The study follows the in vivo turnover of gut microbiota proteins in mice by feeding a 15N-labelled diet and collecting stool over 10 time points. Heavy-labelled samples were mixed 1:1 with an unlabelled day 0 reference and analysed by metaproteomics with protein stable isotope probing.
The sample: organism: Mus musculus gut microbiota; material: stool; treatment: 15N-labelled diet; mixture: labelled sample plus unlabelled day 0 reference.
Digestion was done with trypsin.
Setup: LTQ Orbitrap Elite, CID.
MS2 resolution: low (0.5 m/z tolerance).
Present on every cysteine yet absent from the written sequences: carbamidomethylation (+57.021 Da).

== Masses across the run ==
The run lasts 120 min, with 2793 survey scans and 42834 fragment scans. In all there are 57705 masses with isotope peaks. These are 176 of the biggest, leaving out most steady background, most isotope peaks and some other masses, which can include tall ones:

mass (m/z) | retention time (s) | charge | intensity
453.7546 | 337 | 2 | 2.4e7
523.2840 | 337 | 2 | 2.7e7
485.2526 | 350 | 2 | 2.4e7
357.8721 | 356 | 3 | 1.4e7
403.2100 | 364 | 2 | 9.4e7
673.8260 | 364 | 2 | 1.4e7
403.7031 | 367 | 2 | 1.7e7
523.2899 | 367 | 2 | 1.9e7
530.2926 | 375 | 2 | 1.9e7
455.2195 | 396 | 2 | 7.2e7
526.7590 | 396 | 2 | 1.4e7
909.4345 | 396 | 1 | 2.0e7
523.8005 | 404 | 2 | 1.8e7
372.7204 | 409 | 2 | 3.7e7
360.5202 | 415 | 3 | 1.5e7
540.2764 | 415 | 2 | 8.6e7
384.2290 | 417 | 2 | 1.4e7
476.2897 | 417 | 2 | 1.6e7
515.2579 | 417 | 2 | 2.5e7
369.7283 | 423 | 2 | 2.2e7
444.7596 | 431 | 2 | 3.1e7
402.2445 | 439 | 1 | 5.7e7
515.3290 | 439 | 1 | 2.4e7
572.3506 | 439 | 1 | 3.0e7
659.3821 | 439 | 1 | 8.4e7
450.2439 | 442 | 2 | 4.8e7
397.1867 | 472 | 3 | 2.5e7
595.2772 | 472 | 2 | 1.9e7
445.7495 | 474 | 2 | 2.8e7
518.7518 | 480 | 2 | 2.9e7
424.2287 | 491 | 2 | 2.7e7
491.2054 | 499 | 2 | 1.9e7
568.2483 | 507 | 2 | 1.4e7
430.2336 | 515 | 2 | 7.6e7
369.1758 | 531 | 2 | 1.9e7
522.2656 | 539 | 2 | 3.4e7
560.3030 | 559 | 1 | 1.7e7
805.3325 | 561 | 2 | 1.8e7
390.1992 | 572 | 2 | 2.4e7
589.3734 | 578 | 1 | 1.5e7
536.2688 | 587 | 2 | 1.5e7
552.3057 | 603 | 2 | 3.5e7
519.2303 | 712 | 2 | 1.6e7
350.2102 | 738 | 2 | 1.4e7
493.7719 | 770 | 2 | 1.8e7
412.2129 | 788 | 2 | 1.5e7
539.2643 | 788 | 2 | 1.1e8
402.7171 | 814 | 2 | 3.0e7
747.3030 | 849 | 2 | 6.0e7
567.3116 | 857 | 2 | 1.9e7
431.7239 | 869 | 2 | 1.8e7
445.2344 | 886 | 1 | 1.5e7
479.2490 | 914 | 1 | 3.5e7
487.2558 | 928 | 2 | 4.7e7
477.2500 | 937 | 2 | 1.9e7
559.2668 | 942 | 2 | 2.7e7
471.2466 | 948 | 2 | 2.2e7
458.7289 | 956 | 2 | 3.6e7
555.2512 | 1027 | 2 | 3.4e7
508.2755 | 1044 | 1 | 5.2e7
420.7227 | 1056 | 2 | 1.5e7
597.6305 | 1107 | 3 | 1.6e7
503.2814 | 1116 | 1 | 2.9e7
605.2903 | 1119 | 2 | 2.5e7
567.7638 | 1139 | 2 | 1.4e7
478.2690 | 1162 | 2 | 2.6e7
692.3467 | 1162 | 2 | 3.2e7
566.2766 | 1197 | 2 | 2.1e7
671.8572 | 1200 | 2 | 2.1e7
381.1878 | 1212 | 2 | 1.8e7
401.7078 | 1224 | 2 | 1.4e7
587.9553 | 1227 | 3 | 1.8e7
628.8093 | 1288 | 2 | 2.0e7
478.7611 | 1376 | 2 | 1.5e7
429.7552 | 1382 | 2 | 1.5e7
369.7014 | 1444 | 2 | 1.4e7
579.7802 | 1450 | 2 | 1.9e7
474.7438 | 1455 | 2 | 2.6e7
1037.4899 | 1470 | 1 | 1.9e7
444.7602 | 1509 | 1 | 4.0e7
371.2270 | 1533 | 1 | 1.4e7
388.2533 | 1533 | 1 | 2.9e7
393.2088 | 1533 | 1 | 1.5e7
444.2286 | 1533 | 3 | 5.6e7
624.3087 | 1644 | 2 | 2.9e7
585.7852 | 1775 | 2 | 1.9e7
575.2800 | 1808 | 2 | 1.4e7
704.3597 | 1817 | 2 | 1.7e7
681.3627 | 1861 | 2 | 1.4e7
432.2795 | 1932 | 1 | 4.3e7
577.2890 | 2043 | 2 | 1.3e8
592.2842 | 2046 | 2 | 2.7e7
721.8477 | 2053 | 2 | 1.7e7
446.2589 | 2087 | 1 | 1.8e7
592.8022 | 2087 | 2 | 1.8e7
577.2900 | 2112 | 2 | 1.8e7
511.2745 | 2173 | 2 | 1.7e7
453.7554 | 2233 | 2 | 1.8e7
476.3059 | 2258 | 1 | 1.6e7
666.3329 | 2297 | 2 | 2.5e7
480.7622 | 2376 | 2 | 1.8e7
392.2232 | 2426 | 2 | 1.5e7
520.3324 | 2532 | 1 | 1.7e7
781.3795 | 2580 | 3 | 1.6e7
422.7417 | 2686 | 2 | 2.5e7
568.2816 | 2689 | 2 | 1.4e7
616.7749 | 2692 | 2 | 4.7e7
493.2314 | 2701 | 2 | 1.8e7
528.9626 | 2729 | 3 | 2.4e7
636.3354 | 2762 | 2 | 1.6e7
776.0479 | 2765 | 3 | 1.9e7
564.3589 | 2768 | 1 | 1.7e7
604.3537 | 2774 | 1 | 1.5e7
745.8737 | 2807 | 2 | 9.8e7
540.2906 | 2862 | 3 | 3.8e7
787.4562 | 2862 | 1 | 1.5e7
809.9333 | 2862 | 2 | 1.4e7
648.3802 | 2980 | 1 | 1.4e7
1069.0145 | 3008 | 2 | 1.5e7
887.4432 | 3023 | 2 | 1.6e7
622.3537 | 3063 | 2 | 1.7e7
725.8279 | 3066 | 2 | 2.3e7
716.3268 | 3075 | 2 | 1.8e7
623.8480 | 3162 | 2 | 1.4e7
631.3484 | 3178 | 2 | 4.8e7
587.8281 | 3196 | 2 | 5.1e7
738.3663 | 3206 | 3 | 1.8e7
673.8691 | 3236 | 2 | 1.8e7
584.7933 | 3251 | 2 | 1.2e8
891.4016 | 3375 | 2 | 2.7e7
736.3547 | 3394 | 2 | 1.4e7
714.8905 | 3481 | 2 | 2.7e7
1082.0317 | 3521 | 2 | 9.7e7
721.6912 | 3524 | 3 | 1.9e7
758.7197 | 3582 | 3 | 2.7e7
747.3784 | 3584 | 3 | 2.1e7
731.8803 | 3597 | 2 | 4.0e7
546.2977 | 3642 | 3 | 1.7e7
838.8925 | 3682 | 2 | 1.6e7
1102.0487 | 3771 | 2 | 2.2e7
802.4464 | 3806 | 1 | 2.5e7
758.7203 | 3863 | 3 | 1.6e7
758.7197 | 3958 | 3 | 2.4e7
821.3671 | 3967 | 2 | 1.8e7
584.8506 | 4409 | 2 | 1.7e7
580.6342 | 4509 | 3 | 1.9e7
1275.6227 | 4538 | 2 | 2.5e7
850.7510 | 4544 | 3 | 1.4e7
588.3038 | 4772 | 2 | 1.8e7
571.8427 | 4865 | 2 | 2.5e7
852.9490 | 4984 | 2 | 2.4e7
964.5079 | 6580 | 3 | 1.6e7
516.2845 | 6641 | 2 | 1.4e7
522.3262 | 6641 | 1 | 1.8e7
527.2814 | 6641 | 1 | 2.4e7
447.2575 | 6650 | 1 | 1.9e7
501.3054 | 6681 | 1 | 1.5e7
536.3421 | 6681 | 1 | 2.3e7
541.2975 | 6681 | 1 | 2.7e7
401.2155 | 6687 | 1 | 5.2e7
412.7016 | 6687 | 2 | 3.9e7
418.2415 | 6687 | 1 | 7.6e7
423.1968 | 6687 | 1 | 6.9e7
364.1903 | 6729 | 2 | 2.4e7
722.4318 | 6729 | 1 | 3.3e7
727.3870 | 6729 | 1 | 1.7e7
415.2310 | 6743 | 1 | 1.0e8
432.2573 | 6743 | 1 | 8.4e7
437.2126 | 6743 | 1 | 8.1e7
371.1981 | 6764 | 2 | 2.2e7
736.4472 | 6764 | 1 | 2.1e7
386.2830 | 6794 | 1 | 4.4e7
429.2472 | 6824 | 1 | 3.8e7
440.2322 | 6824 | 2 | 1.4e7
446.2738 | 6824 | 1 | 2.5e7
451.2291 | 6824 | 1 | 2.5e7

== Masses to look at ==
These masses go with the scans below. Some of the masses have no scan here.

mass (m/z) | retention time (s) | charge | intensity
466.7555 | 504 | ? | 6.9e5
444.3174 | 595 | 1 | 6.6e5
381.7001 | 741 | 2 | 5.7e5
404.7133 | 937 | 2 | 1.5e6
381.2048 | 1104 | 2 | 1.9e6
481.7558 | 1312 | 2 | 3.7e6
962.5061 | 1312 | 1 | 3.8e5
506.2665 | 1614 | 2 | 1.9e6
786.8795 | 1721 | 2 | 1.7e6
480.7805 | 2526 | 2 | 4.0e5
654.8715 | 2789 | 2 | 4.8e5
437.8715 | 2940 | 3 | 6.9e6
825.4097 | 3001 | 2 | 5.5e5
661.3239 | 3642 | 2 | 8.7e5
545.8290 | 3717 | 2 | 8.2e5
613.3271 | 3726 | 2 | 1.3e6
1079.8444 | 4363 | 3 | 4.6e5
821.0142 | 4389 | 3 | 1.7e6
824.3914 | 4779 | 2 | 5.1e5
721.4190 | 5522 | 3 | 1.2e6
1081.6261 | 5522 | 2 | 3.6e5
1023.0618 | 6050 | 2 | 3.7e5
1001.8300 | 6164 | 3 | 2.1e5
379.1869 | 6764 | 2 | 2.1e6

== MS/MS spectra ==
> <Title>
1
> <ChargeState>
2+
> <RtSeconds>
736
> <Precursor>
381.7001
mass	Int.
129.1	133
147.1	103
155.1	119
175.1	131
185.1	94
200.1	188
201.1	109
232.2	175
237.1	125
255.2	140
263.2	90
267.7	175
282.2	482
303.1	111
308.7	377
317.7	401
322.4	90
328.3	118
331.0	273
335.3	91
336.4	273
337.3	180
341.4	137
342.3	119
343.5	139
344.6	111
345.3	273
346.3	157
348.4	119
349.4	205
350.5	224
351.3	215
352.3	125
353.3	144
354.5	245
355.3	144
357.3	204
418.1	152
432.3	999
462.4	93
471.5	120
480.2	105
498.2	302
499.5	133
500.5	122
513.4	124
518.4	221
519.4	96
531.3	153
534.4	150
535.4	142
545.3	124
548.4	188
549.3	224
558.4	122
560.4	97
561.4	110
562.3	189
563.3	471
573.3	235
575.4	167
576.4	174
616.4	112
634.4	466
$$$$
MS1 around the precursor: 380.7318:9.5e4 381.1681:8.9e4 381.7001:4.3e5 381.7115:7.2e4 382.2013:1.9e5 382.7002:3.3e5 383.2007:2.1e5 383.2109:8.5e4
Peak identities:
175.1 y1 +R
232.2 y2 +G
345.3 y3 +L
432.3 y4 +S
563.3 y5 +M
282.2 y5++
634.4 y6 +A
317.7 y6++
129.1 b2 +GA
200.1 b3 +A
531.3 b6 +MSL
First choice: GAAMSLGR
Assignment confidence: very strong

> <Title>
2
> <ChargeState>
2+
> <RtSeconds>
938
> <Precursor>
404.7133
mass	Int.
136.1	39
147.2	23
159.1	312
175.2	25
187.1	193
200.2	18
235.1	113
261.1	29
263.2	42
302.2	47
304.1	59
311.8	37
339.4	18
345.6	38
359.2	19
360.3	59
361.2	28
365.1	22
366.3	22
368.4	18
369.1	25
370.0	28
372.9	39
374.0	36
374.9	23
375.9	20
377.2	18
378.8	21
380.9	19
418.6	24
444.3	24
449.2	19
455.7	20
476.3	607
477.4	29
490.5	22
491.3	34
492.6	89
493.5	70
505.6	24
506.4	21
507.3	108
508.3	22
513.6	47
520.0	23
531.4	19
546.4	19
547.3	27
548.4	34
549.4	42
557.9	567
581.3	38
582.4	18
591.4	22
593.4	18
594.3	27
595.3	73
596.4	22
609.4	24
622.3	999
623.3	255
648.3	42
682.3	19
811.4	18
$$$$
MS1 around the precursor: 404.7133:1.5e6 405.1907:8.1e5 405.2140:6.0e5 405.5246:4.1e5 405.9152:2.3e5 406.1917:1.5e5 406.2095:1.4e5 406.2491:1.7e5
Peak identities:
147.2 y1 +K
261.1 y2 +N
360.3 y3 +V
507.3 y4 +F
622.3 y5 +D
187.1 b2 +SV
302.2 b3 +D
449.2 b4 +F
548.4 b5 +V
159.1 a2
508.3 y4 13C
623.3 y5 13C
First choice: SVDFVNK
Assignment confidence: very strong

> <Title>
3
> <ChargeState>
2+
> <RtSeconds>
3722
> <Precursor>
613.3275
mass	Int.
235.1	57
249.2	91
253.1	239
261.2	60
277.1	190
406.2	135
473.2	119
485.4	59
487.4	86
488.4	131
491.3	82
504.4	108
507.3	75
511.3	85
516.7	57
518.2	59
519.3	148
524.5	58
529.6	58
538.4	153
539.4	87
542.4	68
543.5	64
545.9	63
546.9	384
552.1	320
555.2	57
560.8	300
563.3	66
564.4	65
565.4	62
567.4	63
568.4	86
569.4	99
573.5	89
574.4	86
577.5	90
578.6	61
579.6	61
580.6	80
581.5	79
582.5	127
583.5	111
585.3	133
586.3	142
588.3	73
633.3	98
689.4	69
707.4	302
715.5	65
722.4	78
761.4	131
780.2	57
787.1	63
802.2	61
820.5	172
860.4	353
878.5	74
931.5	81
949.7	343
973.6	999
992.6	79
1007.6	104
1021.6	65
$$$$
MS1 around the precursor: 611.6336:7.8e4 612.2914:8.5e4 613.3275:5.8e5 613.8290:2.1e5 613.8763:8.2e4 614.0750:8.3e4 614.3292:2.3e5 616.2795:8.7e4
Peak identities:
253.1 y2 +FS
707.4 y6
820.5 y7 +I
949.7 y8 +E
277.1 b2 +FE
406.2 b3 +E
519.3 b4 +I
633.3 b5 +N
761.4 b6 +K
860.4 b7 +V
973.6 b8 +L
487.4 b8++
560.8 b9++ +F
235.1 y2-H2O
689.4 y6-H2O
249.2 a2
491.3 a4
First choice: FEEINKVLFS
Assignment confidence: very strong

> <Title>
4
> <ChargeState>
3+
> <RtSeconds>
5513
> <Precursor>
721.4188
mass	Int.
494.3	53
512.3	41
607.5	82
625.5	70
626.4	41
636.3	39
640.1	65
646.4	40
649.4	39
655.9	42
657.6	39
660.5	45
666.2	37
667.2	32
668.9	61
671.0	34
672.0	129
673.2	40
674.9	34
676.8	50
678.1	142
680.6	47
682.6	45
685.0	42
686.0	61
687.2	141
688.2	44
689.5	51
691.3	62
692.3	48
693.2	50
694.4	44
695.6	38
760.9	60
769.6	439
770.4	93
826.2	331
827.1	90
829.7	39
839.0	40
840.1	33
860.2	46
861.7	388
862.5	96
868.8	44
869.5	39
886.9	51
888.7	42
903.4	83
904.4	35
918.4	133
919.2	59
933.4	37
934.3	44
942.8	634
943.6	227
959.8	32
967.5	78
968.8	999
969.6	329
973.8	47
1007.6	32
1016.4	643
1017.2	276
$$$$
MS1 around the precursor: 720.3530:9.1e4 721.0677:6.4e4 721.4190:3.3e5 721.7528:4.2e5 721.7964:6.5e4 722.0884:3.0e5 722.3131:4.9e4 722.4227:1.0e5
Peak identities:
769.6 y13++
826.2 y14++ +I
861.7 y15++ +A
918.4 y16++ +L
968.8 y17++ +T
512.3 b5
625.5 b6 +I
687.2 b13++
942.8 b17++
1016.4 b18++ +F
607.5 b6-H2O
First choice: LITLAIPVNKPGRFESFFL
Assignment confidence: very strong

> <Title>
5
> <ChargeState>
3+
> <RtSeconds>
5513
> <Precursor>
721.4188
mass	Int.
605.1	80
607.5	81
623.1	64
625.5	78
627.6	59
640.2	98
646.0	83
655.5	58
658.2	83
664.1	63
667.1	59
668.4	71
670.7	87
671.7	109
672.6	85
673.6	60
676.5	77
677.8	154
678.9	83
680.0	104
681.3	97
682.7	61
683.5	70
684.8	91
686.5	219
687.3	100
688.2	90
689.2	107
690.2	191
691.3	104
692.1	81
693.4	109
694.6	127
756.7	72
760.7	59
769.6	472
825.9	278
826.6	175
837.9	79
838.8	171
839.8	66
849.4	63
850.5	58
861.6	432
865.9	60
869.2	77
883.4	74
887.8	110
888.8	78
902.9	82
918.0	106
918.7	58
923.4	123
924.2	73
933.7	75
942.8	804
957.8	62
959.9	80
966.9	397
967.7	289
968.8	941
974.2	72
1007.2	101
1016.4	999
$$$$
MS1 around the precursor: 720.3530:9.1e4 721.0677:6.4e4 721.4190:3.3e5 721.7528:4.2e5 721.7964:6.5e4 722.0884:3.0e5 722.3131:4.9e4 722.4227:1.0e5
The same precursor as scan 4 and at about the same time. Shared peaks include that scan's b6, b17++, b18++, y13++, y15++, y16++ and y17++.
Peak identities:
671.7 y11++
769.6 y13++ +PV
861.6 y15++ +AI
918.0 y16++ +L
968.8 y17++ +T
625.5 b6
869.2 b16++
942.8 b17++ +F
1016.4 b18++ +F
825.9 y14++ or b15++
First choice: LITLAIPVNKPGRFESFFL
Assignment confidence: very strong

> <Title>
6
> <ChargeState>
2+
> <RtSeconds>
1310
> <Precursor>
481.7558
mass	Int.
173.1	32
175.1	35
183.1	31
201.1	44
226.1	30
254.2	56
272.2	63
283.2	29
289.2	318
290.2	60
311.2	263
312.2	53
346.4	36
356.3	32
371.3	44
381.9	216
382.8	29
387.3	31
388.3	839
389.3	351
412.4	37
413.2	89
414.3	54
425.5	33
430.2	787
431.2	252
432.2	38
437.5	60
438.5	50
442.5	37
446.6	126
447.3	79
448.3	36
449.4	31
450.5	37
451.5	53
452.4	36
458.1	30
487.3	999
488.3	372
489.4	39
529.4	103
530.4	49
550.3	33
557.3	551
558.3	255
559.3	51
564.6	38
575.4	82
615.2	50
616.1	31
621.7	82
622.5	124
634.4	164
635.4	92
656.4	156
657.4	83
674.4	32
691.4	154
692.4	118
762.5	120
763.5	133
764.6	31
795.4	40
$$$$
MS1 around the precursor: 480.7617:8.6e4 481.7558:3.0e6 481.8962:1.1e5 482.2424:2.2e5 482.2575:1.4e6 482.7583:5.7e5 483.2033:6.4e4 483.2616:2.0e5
Peak identities:
175.1 y1 +R
289.2 y2 +N
388.3 y3 +V
487.3 y4 +V
634.4 y5 +F
691.4 y6 +G
762.5 y7 +A
381.9 y7++
201.1 b2 +EA
575.4 b6
371.3 y3-NH3
183.1 b2-H2O
254.2 b3-H2O
311.2 b4-H2O
557.3 b6-H2O
656.4 b7-H2O
173.1 a2
488.3 y4 13C
558.3 b6-H2O 13C
657.4 b7-H2O 13C
First choice: EAAGFVVNR
Assignment confidence: very strong

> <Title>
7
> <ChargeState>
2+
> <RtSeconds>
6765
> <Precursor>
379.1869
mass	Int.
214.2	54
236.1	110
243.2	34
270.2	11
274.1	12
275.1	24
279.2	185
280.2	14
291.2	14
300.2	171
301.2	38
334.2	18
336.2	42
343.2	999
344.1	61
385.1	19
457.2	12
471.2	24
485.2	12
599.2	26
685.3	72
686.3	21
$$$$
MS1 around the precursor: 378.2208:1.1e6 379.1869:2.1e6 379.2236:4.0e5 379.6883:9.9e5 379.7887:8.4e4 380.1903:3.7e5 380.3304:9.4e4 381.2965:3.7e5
Peak identities:
343.2 y3 +APR
300.2 b3 +AMP
First choice: AMPDAPR
Assignment confidence: weak

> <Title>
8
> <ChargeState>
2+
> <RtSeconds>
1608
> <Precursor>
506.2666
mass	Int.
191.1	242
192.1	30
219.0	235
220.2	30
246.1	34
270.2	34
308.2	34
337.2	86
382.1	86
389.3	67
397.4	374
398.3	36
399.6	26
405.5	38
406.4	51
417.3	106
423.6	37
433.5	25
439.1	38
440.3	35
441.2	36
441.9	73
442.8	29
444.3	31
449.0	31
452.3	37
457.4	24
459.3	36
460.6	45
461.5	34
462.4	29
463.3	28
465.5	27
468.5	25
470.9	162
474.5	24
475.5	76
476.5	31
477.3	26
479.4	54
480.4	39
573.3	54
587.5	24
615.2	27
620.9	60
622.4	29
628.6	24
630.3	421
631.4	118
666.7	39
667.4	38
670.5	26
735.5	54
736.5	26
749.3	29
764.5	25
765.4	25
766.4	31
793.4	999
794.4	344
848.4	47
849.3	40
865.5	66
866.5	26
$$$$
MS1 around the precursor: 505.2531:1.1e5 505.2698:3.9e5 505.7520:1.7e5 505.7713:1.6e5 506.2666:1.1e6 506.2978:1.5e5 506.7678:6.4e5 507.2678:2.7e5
Peak identities:
246.1 y2 +VK
459.3 y4 +NV
573.3 y5 +N
630.3 y6 +G
793.4 y7 +Y
397.4 y7++
470.9 y8++ +F
219.0 b2 +AF
382.1 b3 +Y
667.4 b6 +GNN
766.4 b7 +V
865.5 b8 +V
749.3 b7-NH3
848.4 b8-NH3
191.1 a2
631.4 y6 13C
794.4 y7 13C
866.5 b8 13C
First choice: AFYGNNVVK
Assignment confidence: very strong

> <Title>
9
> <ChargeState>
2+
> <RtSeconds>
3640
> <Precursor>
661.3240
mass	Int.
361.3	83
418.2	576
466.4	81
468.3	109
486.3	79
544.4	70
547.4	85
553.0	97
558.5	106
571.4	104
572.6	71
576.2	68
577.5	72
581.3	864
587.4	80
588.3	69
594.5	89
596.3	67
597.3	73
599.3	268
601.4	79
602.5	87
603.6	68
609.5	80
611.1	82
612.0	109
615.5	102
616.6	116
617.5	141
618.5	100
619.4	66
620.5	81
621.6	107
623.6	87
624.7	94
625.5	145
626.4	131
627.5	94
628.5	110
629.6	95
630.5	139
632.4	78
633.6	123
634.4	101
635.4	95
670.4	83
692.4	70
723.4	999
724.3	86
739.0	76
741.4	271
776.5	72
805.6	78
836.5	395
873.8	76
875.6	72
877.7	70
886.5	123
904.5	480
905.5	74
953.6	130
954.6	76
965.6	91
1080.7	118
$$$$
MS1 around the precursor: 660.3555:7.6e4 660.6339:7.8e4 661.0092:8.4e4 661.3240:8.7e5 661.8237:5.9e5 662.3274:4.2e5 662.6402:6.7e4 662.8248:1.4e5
Peak identities: none
First choice: unidentified

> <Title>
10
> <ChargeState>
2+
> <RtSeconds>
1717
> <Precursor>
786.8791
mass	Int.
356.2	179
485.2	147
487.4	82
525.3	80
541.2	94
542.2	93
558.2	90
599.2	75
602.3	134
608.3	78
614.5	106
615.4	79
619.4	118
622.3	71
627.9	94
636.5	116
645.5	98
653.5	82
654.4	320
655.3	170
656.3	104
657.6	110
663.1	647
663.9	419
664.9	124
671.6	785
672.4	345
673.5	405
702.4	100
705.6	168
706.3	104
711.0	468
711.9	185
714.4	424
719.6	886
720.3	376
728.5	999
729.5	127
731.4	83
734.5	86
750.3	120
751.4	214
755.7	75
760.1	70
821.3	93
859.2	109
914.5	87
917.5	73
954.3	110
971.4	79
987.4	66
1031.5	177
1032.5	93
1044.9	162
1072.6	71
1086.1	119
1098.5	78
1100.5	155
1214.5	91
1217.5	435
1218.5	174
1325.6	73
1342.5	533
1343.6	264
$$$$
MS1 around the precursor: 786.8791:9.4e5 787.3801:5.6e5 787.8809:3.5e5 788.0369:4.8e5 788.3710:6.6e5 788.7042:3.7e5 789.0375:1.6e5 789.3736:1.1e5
Peak identities:
487.4 y5
602.3 y6 +D
731.4 y7 +E
917.5 y9 +EG
1031.5 y10 +N
1217.5 y12 +GE
673.5 y13++ +Q
356.2 b3 +NLQ
542.2 b5 +GE
971.4 b9
1214.5 b11 +DK
636.5 b12++ +G
1342.5 b13 +A
728.5 b14++ +I
714.4 y7-NH3
525.3 b5-NH3
954.3 b9-NH3
1325.6 b13-NH3
1032.5 y10 13C
1218.5 y12 13C
1343.6 b13 13C
First choice: NLQGENEGEDKGAIV
Assignment confidence: very strong

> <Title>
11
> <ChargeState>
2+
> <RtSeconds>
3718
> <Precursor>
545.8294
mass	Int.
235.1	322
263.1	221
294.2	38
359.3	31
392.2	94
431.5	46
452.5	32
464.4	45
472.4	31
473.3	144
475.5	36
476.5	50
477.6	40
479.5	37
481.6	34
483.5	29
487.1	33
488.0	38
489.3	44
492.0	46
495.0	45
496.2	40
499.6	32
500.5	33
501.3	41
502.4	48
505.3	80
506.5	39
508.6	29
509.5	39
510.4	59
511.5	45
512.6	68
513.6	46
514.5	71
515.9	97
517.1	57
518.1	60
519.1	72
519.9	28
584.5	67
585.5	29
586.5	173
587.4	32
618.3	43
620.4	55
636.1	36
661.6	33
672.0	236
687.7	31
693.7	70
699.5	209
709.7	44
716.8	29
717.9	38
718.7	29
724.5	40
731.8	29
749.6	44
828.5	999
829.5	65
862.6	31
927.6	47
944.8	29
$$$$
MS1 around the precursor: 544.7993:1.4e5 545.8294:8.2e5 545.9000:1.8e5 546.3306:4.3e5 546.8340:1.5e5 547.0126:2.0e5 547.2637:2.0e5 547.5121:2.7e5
Peak identities:
359.3 y3 +IVK
473.3 y4 +N
586.5 y5 +L
699.5 y6 +I
828.5 y7 +E
263.1 b2 +YV
392.2 b3 +E
505.3 b4 +I
235.1 a2
587.4 y5 13C
829.5 y7 13C
First choice: YVEILNIVK
Assignment confidence: very strong

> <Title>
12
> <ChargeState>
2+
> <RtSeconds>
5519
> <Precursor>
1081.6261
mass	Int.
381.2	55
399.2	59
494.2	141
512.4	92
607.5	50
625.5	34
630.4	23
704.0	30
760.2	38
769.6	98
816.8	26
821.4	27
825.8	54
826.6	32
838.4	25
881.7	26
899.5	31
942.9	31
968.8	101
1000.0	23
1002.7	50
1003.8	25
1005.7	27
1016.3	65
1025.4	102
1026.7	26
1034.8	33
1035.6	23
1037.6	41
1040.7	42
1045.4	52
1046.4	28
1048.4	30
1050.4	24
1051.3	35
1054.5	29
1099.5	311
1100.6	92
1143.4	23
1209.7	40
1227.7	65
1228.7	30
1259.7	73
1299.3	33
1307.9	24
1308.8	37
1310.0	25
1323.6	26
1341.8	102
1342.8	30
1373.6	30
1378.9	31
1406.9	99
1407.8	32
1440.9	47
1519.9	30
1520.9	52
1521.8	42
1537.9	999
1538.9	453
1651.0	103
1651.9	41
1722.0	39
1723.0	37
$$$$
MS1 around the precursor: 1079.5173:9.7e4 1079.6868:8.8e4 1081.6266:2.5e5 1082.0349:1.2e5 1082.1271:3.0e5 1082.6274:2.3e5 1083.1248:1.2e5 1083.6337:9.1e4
Same neutral mass as scan 4, in a different charge state and at about the same time. Shared peaks include that scan's b5, b6, y13++ and y17++.
Peak identities:
1002.7 y8
1099.5 y9 +P
1227.7 y10 +K
1341.8 y11 +N
1440.9 y12 +V
1537.9 y13 +P
769.6 y13++
1651.0 y14 +I
1722.0 y15 +A
968.8 y17++ +TL
1025.4 y18++ +I
512.4 b5
625.5 b6 +I
1209.7 y10-H2O
1519.9 y13-H2O
494.2 b5-H2O
607.5 b6-H2O
1003.8 y8 13C
1100.6 y9 13C
1228.7 y10 13C
1342.8 y11 13C
1538.9 y13 13C
1651.9 y14 13C
1723.0 y15 13C
First choice: LITLAIPVNKPGRFESFFL
Assignment confidence: very strong

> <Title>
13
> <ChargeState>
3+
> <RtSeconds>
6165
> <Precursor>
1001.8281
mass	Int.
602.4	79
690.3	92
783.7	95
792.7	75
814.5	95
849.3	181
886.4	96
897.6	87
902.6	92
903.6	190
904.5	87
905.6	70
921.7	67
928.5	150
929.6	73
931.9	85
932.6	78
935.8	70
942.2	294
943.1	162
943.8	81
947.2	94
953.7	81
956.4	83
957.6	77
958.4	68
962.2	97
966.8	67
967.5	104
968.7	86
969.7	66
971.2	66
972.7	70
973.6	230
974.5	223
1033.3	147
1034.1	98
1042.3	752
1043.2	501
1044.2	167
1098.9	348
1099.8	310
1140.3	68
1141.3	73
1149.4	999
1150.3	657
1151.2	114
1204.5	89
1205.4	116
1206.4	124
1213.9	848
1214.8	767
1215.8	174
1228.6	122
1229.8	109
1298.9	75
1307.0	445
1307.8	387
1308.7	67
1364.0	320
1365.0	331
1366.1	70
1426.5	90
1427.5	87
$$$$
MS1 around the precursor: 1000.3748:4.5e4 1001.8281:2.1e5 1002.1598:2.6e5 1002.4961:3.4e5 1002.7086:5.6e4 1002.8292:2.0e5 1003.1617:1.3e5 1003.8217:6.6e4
Peak identities:
602.4 y5
814.5 y7 +PD
928.5 y8 +N
1228.6 y11 +AND
792.7 y14++ +QQV
849.3 y15++ +I
942.2 y16++ +W
1042.3 y18++ +EA
1098.9 y19++ +I
1149.4 y20++ +T
1213.9 y21++ +E
1307.0 y22++ +W
1364.0 y23++ +N
690.3 b5-NH3
929.6 y8 13C
1229.8 y11 13C
First choice: YNNWETIEAWIQQVANDNPDLVSKR
Assignment confidence: very strong

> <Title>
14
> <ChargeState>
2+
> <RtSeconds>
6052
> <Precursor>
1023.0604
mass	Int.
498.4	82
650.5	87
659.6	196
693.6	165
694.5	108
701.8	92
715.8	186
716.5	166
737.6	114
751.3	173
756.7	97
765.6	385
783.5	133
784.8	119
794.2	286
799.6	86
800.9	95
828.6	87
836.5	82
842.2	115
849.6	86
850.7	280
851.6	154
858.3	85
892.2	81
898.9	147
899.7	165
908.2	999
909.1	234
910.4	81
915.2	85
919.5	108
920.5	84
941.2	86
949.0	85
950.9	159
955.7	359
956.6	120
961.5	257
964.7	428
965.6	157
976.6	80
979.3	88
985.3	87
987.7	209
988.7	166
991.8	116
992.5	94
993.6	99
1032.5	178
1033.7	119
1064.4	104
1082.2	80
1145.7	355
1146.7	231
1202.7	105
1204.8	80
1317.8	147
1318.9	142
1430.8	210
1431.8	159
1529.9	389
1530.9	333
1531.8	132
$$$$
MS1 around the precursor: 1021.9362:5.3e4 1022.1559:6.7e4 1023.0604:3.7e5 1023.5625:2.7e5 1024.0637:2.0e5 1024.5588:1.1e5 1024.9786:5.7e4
Peak identities:
751.3 b8
961.5 b10 +PL
1032.5 b11 +A
1145.7 b12 +L
1202.7 b13 +G
1317.8 b14 +D
1430.8 b15 +L
1529.9 b16 +V
765.6 b16++
908.2 b19++ +GLD
964.7 b20++ +I
955.7 b20-H2O++
1033.7 b11 13C
1146.7 b12 13C
1318.9 b14 13C
1431.8 b15 13C
1530.9 b16 13C
First choice: LGASHPMGPLALGDLVGLDIV
Assignment confidence: very strong

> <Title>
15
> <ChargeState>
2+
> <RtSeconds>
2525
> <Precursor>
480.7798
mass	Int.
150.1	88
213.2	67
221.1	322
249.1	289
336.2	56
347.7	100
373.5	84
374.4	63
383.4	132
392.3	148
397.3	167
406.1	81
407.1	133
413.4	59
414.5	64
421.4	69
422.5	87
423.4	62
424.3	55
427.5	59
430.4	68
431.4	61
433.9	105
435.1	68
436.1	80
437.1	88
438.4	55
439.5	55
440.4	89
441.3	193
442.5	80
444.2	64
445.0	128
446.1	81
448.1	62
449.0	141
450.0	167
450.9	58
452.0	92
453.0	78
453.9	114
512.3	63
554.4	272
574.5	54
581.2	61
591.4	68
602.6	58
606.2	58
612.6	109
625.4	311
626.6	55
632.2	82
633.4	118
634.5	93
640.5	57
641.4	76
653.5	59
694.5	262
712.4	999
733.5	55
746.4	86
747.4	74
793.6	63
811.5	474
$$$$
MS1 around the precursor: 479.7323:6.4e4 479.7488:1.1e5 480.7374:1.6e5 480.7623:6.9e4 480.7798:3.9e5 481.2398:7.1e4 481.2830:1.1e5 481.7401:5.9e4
Peak identities:
150.1 y1 +M
249.1 y2 +V
336.2 y3 +S
407.1 y4 +A
591.4 y6 +AL
441.3 b5
221.1 b5++
554.4 b6 +L
625.4 b7 +A
712.4 b8 +S
811.5 b9 +V
694.5 b8-H2O
793.6 b9-H2O
442.5 b5 13C
626.6 b7 13C
First choice: LKGAALASVM
Assignment confidence: very strong

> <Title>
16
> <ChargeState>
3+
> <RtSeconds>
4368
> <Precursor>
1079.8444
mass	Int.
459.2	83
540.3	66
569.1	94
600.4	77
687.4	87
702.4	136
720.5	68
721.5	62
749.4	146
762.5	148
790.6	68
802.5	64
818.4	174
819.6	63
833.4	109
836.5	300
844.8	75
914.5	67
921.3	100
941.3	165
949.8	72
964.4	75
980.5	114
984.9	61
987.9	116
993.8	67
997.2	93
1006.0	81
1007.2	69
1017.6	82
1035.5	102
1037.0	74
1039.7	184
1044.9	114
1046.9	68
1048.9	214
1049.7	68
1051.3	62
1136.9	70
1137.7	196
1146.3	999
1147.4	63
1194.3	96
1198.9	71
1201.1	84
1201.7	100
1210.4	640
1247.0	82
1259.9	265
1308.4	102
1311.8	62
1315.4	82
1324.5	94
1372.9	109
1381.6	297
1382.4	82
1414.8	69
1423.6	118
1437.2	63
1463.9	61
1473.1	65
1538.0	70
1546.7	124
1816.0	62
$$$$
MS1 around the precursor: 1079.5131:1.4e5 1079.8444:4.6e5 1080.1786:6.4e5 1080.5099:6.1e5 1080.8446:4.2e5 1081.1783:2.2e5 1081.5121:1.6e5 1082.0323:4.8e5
Peak identities:
833.4 y7
980.5 y8 +F
569.1 y9++ +R
762.5 y12++ +EEE
941.3 y15++ +EID
1146.3 y19++
1210.4 y20++ +K
1259.9 y21++ +V
1324.5 y22++ +E
921.3 y23+++ +N
964.4 y24+++ +E
987.9 y25+++ +A
1037.0 y26+++ +F
720.5 b6
1201.1 y20-H2O++
1315.4 y22-H2O++
702.4 b6-H2O
1194.3 b20-H2O++
459.2 b4-H2O or y4-NH3
1381.6 b23++ or y23++
1423.6 b24-NH3++ or b24-H2O++
First choice: EFAENEVKPLAEEIDEEERFPMETVEK
Assignment confidence: strong

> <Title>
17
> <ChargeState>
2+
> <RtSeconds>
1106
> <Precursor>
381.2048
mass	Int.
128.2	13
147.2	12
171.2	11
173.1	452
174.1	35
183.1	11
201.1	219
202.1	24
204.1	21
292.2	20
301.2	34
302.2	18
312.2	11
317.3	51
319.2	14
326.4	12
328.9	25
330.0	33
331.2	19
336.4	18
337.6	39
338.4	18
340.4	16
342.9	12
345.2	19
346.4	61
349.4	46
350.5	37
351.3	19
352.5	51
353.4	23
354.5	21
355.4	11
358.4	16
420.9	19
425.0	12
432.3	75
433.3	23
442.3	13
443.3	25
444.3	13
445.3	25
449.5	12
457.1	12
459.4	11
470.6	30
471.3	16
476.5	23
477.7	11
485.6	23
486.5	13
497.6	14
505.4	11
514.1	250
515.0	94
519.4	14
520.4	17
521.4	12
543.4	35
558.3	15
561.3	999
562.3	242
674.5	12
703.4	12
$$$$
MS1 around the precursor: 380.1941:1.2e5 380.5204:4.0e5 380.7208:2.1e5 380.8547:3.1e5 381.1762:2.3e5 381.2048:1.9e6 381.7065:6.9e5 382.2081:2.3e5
Peak identities:
204.1 y2 +GK
432.3 y4 +ID
561.3 y5 +E
201.1 b2 +SL
330.0 b3 +E
443.3 b4 +I
301.2 y3-H2O
543.4 y5-H2O
173.1 a2
433.3 y4 13C
562.3 y5 13C
First choice: SLEIDGK
Assignment confidence: moderate
Also possible: SLEDIGK [very weak]; TVELDGK [very weak]
More than one peptide fits the precursor and some of the fragments.

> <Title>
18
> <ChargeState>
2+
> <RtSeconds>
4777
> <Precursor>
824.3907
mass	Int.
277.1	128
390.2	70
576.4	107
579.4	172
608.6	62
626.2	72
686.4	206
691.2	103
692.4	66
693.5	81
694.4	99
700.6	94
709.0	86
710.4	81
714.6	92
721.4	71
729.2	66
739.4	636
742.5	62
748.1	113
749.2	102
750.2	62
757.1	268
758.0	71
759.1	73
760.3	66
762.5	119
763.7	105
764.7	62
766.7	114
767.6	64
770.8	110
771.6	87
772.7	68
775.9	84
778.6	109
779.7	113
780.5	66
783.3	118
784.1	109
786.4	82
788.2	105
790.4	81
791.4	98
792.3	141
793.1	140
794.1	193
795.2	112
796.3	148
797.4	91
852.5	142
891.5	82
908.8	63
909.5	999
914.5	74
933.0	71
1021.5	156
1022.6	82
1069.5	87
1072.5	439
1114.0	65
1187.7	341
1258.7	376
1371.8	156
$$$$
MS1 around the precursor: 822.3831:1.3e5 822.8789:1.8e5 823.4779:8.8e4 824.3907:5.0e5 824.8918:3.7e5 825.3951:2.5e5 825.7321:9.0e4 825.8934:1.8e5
Peak identities:
579.4 y5
852.5 y7 +IC
909.5 y8 +G
1072.5 y9 +Y
1187.7 y10 +D
1258.7 y11 +A
1371.8 y12 +I
686.4 y12++
277.1 b2 +FE
390.2 b3 +I
576.4 b5 +AD
796.3 b7 +YG
1069.5 b9 +IC
739.4 y6 or b6
891.5 b8-H2O or y8-H2O
797.4 b7 13C
First choice: FEIADYGICGDLFK
Assignment confidence: very strong

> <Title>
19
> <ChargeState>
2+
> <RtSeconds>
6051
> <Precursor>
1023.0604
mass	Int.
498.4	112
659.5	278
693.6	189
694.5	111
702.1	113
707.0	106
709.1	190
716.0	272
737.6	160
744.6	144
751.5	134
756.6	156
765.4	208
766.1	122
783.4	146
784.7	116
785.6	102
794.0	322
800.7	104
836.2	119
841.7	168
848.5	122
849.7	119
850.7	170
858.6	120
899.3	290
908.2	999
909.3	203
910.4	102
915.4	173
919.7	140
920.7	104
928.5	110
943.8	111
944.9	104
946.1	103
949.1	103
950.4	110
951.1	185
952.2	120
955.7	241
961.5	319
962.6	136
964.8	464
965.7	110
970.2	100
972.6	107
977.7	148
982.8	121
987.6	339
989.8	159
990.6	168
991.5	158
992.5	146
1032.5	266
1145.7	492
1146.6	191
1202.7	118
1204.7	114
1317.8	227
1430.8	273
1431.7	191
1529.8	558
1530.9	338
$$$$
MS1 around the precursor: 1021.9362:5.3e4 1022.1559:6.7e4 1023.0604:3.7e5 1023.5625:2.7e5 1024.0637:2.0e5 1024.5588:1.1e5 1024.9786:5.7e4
Same precursor as scan 14 and at about the same time. Shared peaks include scan 14's b11, b12, b13, b14, b15, b16, b19++ and b20++.
Peak identities:
751.5 b8
848.5 b9 +P
961.5 b10 +L
1032.5 b11 +A
1145.7 b12 +L
1202.7 b13 +G
1317.8 b14 +D
1430.8 b15 +L
1529.8 b16 +V
794.0 b17++ +G
908.2 b19++ +LD
964.8 b20++ +I
498.4 y5-H2O
962.6 b10 13C
1146.6 b12 13C
1431.7 b15 13C
1530.9 b16 13C
First choice: LGASHPMGPLALGDLVGLDIV
Assignment confidence: very strong

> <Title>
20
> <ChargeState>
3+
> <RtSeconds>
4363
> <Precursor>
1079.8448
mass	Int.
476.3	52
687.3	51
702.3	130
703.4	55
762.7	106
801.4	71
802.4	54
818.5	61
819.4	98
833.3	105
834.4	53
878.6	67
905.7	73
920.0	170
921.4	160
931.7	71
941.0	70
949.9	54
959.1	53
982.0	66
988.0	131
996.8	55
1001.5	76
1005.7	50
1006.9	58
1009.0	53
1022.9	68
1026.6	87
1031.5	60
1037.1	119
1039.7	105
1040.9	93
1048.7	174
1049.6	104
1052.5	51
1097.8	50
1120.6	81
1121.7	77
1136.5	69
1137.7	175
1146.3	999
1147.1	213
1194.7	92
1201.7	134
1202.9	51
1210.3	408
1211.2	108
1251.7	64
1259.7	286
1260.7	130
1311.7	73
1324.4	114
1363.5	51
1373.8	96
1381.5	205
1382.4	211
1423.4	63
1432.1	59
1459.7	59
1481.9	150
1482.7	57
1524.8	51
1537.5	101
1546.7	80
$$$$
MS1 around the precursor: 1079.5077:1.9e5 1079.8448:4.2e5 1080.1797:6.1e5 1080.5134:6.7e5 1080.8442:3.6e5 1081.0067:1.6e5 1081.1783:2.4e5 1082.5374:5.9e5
The same precursor as scan 16 and at about the same time. Shared peaks include scan 16's y12++, y15++, y19++, y20++, y21++, y22++, y25+++ and y26+++.
Peak identities:
476.3 y4
833.3 y7 +PME
1136.5 y9 +RF
762.7 y12++ +EEE
941.0 y15++ +EID
1005.7 y16++ +E
1097.8 y18++ +LA
1146.3 y19++ +P
1210.3 y20++ +K
1259.7 y21++ +V
1324.4 y22++ +E
988.0 y25+++ +AEN
1037.1 y26+++ +F
819.4 b7
1251.7 b21++
1432.1 b24++ +MET
1481.9 b25++ +V
702.3 b6-H2O
1026.6 b9-H2O
1120.6 b19-H2O++
921.4 y23+++ or b23+++
1381.5 y23++ or b23++
834.4 y7 13C
First choice: EFAENEVKPLAEEIDEEERFPMETVEK
Assignment confidence: very strong

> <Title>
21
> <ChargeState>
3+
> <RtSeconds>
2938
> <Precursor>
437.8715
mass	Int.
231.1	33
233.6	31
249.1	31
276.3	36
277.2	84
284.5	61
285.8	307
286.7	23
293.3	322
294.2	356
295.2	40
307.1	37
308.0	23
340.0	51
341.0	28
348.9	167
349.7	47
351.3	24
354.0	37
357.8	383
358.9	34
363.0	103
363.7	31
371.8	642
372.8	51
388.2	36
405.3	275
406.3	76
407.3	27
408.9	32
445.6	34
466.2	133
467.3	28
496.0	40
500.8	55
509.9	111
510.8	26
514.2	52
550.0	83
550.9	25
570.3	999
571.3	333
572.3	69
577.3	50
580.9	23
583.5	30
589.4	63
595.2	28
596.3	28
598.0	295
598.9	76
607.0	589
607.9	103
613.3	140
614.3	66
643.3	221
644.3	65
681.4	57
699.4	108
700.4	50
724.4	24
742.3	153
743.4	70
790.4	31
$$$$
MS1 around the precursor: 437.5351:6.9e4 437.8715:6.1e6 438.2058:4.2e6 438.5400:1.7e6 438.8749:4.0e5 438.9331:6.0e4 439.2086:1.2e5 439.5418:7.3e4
Peak identities: none
First choice: no peptide assigned

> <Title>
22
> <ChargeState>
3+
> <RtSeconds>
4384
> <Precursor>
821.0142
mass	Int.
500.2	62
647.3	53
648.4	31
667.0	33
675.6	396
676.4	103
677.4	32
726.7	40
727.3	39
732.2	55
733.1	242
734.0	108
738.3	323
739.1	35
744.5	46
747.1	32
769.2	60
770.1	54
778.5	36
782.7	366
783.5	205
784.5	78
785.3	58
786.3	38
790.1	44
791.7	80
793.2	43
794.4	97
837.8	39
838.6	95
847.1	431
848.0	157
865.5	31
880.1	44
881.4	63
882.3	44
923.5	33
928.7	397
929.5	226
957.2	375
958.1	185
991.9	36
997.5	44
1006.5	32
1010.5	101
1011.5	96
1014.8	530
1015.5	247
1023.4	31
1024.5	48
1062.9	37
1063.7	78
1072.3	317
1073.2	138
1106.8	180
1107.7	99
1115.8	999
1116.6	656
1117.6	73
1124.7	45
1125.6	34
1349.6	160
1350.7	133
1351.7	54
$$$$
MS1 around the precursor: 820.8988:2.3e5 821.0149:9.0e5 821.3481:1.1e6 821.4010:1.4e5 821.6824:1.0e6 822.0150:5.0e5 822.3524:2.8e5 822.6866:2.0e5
Peak identities:
500.2 y4
647.3 y5 +F
794.4 y6 +F
923.5 y7 +E
1010.5 y8 +S
1349.6 y11 +PEI
675.6 y11++
733.1 y12++ +D
782.7 y13++ +V
847.1 y14++ +E
928.7 y15++ +Y
957.2 y16++ +G
1014.8 y17++ +N[Deamidated]
1072.3 y18++ +D
1115.8 y19++ +S
769.2 b7
997.5 b9 +EV
881.4 b8-NH3
882.3 b8-NH3 13C
1350.7 y11 13C
First choice: ACSDN[Deamidated]GYEVDPEISEFFSTHR
Assignment confidence: strong

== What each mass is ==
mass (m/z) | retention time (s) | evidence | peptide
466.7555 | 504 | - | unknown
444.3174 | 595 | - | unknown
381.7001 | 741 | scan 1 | GAAMSLGR
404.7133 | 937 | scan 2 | SVDFVNK
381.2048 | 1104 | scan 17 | SLEIDGK (uncertain)
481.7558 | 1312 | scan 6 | EAAGFVVNR
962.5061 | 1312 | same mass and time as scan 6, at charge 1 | EAAGFVVNR
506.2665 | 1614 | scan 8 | AFYGNNVVK
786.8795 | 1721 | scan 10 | NLQGENEGEDKGAIV
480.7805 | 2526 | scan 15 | LKGAALASVM
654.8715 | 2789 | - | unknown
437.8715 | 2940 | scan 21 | unknown
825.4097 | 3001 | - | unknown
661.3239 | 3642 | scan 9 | unknown
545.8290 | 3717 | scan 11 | YVEILNIVK
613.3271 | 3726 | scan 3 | FEEINKVLFS
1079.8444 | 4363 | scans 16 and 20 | EFAENEVKPLAEEIDEEERFPMETVEK
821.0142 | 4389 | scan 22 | ACSDN[Deamidated]GYEVDPEISEFFSTHR
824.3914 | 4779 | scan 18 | FEIADYGICGDLFK
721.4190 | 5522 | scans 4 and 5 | LITLAIPVNKPGRFESFFL
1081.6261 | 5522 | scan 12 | LITLAIPVNKPGRFESFFL
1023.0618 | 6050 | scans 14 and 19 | LGASHPMGPLALGDLVGLDIV
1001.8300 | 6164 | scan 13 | YNNWETIEAWIQQVANDNPDLVSKR
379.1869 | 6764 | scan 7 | AMPDAPR (uncertain)